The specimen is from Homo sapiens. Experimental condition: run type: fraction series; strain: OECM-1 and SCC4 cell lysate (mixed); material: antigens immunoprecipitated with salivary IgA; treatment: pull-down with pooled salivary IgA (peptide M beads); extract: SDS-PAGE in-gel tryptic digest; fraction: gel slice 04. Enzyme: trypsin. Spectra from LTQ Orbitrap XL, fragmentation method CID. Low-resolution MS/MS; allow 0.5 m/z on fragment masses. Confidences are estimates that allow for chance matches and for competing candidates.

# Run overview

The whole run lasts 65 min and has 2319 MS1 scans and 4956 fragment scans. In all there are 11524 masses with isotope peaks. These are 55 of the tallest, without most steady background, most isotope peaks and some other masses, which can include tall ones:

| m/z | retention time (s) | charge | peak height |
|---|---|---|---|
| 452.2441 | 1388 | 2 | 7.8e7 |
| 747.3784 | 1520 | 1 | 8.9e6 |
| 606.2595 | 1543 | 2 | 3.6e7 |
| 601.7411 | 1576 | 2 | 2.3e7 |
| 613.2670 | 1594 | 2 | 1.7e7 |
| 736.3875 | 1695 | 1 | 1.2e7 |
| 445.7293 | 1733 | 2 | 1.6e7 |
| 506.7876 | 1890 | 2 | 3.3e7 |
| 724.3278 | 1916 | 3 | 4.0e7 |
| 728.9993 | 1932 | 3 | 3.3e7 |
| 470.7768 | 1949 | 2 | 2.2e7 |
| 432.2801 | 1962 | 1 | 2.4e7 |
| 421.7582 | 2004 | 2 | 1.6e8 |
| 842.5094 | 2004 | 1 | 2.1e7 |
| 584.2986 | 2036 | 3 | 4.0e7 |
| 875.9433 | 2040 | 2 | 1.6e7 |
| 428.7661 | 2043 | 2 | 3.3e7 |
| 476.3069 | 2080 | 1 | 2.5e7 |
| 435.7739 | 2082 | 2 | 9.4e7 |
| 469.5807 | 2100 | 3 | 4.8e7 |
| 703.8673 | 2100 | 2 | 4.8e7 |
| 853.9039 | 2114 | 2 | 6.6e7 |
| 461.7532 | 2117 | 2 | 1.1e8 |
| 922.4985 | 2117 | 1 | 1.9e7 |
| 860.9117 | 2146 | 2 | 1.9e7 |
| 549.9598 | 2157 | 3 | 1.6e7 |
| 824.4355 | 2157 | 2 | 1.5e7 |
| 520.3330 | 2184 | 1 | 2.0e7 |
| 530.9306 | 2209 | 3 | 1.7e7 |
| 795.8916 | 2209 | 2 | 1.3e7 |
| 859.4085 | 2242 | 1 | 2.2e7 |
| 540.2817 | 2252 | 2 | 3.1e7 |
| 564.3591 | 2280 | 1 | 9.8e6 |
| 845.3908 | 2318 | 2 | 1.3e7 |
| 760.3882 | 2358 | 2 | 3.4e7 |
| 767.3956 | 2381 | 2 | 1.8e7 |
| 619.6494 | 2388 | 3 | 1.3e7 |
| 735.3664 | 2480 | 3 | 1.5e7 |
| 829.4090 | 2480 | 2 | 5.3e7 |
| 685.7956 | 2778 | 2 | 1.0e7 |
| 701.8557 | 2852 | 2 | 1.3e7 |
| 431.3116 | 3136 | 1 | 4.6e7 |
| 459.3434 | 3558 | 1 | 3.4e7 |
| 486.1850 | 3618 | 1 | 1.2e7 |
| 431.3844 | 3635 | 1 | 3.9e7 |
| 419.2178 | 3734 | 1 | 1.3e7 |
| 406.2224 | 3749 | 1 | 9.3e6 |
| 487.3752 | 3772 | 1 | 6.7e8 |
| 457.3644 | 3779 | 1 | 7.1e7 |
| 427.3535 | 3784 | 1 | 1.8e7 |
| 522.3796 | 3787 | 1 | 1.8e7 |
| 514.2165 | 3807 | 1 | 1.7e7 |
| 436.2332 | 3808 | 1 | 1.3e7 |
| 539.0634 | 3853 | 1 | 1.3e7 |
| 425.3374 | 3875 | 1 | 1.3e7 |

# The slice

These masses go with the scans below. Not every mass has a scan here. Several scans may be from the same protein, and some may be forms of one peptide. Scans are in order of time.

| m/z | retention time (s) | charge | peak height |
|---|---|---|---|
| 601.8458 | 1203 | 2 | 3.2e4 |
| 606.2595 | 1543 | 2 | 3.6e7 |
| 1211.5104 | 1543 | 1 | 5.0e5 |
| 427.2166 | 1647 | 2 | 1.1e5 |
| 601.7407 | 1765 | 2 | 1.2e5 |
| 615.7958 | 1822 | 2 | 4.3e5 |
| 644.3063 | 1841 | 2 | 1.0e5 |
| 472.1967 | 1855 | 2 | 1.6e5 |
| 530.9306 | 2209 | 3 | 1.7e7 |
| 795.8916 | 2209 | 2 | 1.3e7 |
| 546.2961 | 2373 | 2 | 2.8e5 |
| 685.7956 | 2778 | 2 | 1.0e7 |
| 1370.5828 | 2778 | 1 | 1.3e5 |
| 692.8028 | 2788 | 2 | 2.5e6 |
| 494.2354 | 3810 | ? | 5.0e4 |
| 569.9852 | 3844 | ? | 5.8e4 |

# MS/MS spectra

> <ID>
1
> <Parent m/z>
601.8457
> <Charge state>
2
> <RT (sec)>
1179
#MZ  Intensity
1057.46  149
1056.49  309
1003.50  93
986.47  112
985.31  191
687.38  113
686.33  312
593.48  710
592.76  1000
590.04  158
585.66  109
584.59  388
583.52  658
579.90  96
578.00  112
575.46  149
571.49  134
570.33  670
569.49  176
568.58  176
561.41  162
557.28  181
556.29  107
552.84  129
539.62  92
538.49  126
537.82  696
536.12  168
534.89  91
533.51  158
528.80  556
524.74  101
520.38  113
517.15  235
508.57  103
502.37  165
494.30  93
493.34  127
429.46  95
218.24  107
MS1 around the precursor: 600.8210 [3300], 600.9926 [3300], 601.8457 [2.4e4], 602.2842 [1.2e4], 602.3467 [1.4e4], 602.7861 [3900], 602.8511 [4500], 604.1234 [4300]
Top candidate: KAAGSRDVSLAK - 0.99
Source protein: Polymeric immunoglobulin receptor (PIGR, P01833)
Assignments: {"218.24": "y2", "493.34": "b10++ or y10-H2O++", "502.37": "y10++", "517.15": "y5", "528.80": "b11++ or y11-H2O++", "537.82": "y11++", "592.76": "prec-H2O++", "686.33": "b7", "687.38": "b7 iso1", "1003.50": "y10", "1056.49": "b11", "1057.46": "b11 iso1"}

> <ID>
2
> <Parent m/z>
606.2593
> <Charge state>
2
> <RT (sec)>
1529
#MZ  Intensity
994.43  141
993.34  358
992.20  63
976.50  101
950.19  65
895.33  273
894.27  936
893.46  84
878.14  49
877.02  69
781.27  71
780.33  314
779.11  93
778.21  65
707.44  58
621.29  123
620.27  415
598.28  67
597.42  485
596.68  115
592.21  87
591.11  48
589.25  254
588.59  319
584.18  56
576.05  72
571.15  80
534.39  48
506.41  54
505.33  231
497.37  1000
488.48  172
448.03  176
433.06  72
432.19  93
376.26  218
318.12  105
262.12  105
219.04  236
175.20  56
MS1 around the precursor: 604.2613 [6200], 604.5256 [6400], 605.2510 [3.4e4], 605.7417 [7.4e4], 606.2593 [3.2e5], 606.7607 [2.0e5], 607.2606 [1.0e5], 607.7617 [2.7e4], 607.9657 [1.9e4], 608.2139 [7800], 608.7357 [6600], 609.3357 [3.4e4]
Top candidate: AFVNC(+57.02)DENSR - 0.99
Source protein: Polymeric immunoglobulin receptor (PIGR, P01833)
Assignments: {"175.20": "y1", "219.04": "b2", "262.12": "y2", "318.12": "b3", "376.26": "y3", "432.19": "b4", "497.37": "y8++", "505.33": "y4", "506.41": "y4 iso1", "592.21": "b5", "597.42": "prec-H2O++", "620.27": "y5", "621.29": "y5 iso1", "707.44": "b6", "780.33": "y6", "781.27": "y6 iso1", "894.27": "y7", "895.33": "y7 iso1", "950.19": "b8", "993.34": "y8", "994.43": "y8 iso1"}

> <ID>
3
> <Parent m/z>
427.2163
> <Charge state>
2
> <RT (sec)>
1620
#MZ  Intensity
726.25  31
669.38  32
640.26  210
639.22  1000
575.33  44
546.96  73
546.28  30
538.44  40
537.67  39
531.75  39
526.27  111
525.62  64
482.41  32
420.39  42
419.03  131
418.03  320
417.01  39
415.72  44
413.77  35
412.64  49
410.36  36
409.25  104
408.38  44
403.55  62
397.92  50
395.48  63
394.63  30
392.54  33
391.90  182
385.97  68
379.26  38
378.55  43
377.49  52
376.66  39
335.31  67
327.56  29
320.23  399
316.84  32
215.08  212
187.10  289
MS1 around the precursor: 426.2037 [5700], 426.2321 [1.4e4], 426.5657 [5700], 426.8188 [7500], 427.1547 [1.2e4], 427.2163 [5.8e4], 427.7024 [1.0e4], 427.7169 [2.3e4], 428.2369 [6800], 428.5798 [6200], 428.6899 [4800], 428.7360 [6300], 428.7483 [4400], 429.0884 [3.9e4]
Top candidate: TILM(+15.99)M(+15.99)GR - 0.55
Source protein: Elongation factor 2 (EEF2, P13639), if the peptide is right
Assignments: {"187.10": "a2", "215.08": "b2", "320.23": "y5++", "379.26": "y3", "418.03": "prec-H2O++", "526.27": "y4", "639.22": "y5", "640.26": "y5 iso1"}

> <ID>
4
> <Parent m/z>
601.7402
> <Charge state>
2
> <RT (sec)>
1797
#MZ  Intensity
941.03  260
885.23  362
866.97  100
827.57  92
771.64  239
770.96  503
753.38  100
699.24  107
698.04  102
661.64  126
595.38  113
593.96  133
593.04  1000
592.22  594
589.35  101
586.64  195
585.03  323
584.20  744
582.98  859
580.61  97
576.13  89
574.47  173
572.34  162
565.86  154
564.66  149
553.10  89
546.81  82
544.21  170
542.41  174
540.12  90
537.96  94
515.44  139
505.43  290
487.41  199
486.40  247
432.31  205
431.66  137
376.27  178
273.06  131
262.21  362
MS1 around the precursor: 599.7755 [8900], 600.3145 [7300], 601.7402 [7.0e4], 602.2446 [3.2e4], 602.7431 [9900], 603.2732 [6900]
Compared with scan 2, the neutral mass is about 9.04 Da lighter. Recurring here: that scan's b4, y2, y3 and y4. Moved by the same mass: that scan's y7 to 885.23.
Top candidate: AFVNC(+47.98)DENSR - 0.90
Source protein: Polymeric immunoglobulin receptor (PIGR, P01833)
Assignments: {"262.21": "y2", "376.27": "y3", "432.31": "b4", "505.43": "y4", "593.04": "prec-H2O++", "753.38": "y6-H2O", "885.23": "y7"}

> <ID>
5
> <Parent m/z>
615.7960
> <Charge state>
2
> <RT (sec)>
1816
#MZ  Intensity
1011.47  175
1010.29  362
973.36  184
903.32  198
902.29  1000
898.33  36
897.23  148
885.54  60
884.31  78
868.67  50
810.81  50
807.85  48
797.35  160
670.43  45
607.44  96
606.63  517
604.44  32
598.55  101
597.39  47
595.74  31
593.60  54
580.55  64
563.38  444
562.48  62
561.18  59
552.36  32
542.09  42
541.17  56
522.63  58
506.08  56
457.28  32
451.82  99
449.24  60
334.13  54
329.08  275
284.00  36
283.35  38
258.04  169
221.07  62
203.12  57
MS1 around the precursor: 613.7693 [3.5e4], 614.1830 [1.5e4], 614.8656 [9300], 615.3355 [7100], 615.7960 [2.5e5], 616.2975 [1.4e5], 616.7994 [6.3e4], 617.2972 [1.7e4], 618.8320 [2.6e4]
Top candidate: ADAAPDEKVLDS - 0.99
Source protein: Polymeric immunoglobulin receptor (PIGR, P01833)
Assignments: {"221.07": "y2", "258.04": "b3", "329.08": "b4", "334.13": "y3", "451.82": "y8++", "522.63": "y10++", "541.17": "b6", "561.18": "y5", "563.38": "b11++", "606.63": "prec-H2O++", "884.31": "y8-H2O", "897.23": "b9", "898.33": "b9 iso1", "902.29": "y8", "903.32": "y8 iso1", "973.36": "y9", "1010.29": "b10", "1011.47": "b10 iso1"}

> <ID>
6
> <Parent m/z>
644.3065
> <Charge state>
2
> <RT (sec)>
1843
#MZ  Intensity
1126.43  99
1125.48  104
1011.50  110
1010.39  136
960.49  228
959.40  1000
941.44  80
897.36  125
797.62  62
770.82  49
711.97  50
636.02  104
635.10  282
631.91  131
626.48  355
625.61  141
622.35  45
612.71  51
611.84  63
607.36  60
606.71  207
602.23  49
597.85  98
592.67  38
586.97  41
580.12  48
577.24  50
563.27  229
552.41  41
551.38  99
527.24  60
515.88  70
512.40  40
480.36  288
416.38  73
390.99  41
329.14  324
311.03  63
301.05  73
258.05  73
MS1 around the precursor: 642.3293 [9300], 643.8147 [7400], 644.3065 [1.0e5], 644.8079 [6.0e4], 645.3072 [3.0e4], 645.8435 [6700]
Compared with scan 5, this peptide measures about 57.02 Da heavier. Shared peaks include scan 5's b3, b4, b9, b10 and b11++. Shifted by that mass, divided by the ion's charge: scan 5's y3 to 390.99 (y4 here), y8 to 959.40 (y9 here), y8++ to 480.36 (y9++ here), y10++ to 551.38 (y11++ here).
Top candidate: ADAAPDEKVLDSG - 0.99
Source protein: Polymeric immunoglobulin receptor (PIGR, P01833)
Assignments: {"258.05": "b3", "301.05": "a4", "311.03": "b4-H2O", "329.14": "b4", "390.99": "y4", "480.36": "y9++", "515.88": "y10++", "551.38": "y11++", "563.27": "b11++", "597.85": "b12-H2O++", "606.71": "b12++", "635.10": "prec-H2O++", "897.36": "b9", "941.44": "y9-H2O", "959.40": "y9", "960.49": "y9 iso1", "1010.39": "b10", "1011.50": "b10 iso1", "1125.48": "b11"}

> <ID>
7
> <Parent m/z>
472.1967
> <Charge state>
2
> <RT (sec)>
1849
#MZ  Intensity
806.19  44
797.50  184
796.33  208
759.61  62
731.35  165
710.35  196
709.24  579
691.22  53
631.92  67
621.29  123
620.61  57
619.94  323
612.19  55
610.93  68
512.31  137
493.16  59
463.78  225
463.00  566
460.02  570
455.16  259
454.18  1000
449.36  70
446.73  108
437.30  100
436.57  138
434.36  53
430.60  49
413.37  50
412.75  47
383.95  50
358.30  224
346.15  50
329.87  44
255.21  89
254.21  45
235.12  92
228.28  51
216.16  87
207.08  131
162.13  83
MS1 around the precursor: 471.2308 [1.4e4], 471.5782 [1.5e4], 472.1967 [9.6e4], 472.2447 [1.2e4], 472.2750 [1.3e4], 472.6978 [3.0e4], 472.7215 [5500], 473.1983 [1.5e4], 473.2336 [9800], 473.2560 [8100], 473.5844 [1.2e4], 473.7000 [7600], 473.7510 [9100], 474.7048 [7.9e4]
Top candidate: M(+15.99)SDIC(+57.02)SSK - 0.98
Source protein: Trichoplein keratin filament-binding protein (TCHP, Q9BT92)
Assignments: {"207.08": "a2", "216.16": "y2-H2O", "235.12": "b2", "691.22": "y6-H2O", "709.24": "y6", "796.33": "y7"}

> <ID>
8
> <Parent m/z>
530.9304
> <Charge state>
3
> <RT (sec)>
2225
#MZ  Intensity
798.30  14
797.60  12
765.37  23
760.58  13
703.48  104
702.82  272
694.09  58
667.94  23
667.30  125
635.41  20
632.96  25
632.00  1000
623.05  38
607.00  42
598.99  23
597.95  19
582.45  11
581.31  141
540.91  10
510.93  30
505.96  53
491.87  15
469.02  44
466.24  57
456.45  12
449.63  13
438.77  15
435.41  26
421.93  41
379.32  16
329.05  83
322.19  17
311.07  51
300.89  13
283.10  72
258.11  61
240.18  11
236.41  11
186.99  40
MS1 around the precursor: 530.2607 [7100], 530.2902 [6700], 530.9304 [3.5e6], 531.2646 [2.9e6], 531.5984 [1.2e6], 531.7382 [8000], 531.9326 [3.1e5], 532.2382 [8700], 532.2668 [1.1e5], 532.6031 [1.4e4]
Compared with scan 6, this peptide measures about 303.17 Da heavier. Recurring here: that scan's b3, b4 and b12++. Moved by the same mass, divided by the ion's charge: that scan's y9++ to 632.00 (y11++ here), y10++ to 667.30 (y12++ here), y11++ to 702.82 (y13++ here).
Top candidate: ADAAPDEKVLDSGFR - 0.99
Source protein: Polymeric immunoglobulin receptor (PIGR, P01833)
Assignments: {"186.99": "b2", "258.11": "b3", "311.07": "b4-H2O", "329.05": "b4", "466.24": "y4", "469.02": "y13+++", "505.96": "b10++", "581.31": "y5", "582.45": "y5 iso1", "607.00": "b12++", "632.00": "y11++", "667.30": "y12++", "702.82": "y13++"}

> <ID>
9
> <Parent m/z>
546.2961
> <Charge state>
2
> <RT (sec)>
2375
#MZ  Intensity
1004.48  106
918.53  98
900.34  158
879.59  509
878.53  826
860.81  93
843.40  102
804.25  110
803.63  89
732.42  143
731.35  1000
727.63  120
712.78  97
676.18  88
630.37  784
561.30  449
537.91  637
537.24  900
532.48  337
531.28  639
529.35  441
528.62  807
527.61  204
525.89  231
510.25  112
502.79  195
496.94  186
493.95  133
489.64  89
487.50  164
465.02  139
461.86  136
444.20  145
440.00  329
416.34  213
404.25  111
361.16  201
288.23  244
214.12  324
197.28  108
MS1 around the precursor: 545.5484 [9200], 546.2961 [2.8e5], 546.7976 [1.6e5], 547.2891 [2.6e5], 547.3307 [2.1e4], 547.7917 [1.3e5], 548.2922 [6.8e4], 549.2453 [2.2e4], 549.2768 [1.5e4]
Top candidate: VNFTVDQIR - 0.99
Source protein: Elongation factor 2 (EEF2, P13639)
Assignments: {"214.12": "b2", "288.23": "y2", "361.16": "b3", "416.34": "y3", "440.00": "y7++", "444.20": "b4-H2O", "496.94": "y8++", "531.28": "y4", "537.24": "prec-H2O++", "561.30": "b5", "630.37": "y5", "731.35": "y6", "732.42": "y6 iso1", "804.25": "b7", "878.53": "y7", "879.59": "y7 iso1"}

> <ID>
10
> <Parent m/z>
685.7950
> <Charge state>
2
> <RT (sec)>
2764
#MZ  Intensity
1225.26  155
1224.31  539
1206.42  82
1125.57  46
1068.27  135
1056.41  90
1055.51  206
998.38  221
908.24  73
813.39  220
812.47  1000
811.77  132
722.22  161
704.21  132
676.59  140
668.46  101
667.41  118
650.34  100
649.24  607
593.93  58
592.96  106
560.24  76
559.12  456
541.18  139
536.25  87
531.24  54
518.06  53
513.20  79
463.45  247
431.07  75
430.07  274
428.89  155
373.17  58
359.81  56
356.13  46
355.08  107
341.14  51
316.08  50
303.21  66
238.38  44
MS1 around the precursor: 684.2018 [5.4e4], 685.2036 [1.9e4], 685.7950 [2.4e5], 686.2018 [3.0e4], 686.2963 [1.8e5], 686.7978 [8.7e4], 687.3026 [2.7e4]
Top candidate: ADEGWYWC(+57.02)GVK - 0.99
Source protein: Polymeric immunoglobulin receptor (PIGR, P01833)
Assignments: {"303.21": "y3", "316.08": "b3", "355.08": "b4-H2O", "373.17": "b4", "463.45": "y4", "531.24": "a5", "541.18": "b5-H2O", "559.12": "b5", "560.24": "b5 iso1", "592.96": "y9++", "649.24": "y5", "650.34": "y5 iso1", "676.59": "prec-H2O++", "704.21": "b6-H2O", "722.22": "b6", "812.47": "y6", "813.39": "y6 iso1", "908.24": "b7", "998.38": "y7", "1055.51": "y8", "1056.41": "y8 iso1", "1068.27": "b8", "1125.57": "b9", "1206.42": "b10-H2O", "1224.31": "b10", "1225.26": "b10 iso1"}

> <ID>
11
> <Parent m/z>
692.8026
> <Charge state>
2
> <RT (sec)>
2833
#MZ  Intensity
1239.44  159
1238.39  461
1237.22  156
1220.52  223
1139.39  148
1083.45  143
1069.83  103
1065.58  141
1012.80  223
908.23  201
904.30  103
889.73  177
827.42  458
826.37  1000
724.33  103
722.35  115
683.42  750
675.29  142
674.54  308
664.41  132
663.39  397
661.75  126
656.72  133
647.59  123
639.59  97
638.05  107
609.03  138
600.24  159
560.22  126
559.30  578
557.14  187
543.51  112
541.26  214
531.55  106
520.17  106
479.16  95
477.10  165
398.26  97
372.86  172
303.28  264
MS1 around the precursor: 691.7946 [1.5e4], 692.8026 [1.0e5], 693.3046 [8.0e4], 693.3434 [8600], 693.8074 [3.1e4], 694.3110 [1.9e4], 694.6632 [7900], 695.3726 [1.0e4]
Compared with scan 10, this peptide measures about 14.02 Da heavier. Recurring here: scan 10's b5, b6, b7 and y3. Moved by the same mass: scan 10's b9 to 1139.39, b10 to 1238.39, y4 to 477.10, y5 to 663.39, y6 to 826.37.
Top candidate: ADEGWYWC(+71.04)GVK - 0.90
Source protein: Polymeric immunoglobulin receptor (PIGR, P01833)
Assignments: {"303.28": "y3", "477.10": "y4", "541.26": "b5-H2O", "559.30": "b5", "560.22": "b5 iso1", "663.39": "y5", "664.41": "y5 iso1", "683.42": "prec-H2O++", "722.35": "b6", "826.37": "y6", "827.42": "y6 iso1", "908.23": "b7", "1139.39": "b9", "1220.52": "b10-H2O", "1238.39": "b10", "1239.44": "b10 iso1"}

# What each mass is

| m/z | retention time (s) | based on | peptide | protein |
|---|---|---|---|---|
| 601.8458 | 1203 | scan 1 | KAAGSRDVSLAK | PIGR |
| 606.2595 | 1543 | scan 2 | AFVNC(+57.02)DENSR | PIGR |
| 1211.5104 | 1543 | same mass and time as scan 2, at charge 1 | AFVNC(+57.02)DENSR | PIGR |
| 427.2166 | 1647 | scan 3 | TILM(+15.99)M(+15.99)GR (uncertain) | EEF2, if the peptide is right |
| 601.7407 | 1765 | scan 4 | AFVNC(+47.98)DENSR | PIGR |
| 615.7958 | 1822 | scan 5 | ADAAPDEKVLDS | PIGR |
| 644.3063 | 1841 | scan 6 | ADAAPDEKVLDSG | PIGR |
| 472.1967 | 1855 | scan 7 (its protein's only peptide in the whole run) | M(+15.99)SDIC(+57.02)SSK | TCHP (rests on one peptide) |
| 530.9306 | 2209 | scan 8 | ADAAPDEKVLDSGFR | PIGR |
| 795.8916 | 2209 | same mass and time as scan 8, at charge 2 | ADAAPDEKVLDSGFR | PIGR |
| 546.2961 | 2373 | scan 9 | VNFTVDQIR | EEF2 |
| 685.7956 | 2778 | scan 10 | ADEGWYWC(+57.02)GVK | PIGR |
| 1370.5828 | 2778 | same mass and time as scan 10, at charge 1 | ADEGWYWC(+57.02)GVK | PIGR |
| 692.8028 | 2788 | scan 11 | ADEGWYWC(+71.04)GVK | PIGR |
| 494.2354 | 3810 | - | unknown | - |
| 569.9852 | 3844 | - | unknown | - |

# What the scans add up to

- Scans 1, 2, 4, 5, 6, 8, 10 and 11: 6 peptides of Polymeric immunoglobulin receptor (PIGR, P01833). These scans cover residues 516-525, 537-547 and 566-592 of its 764 residues.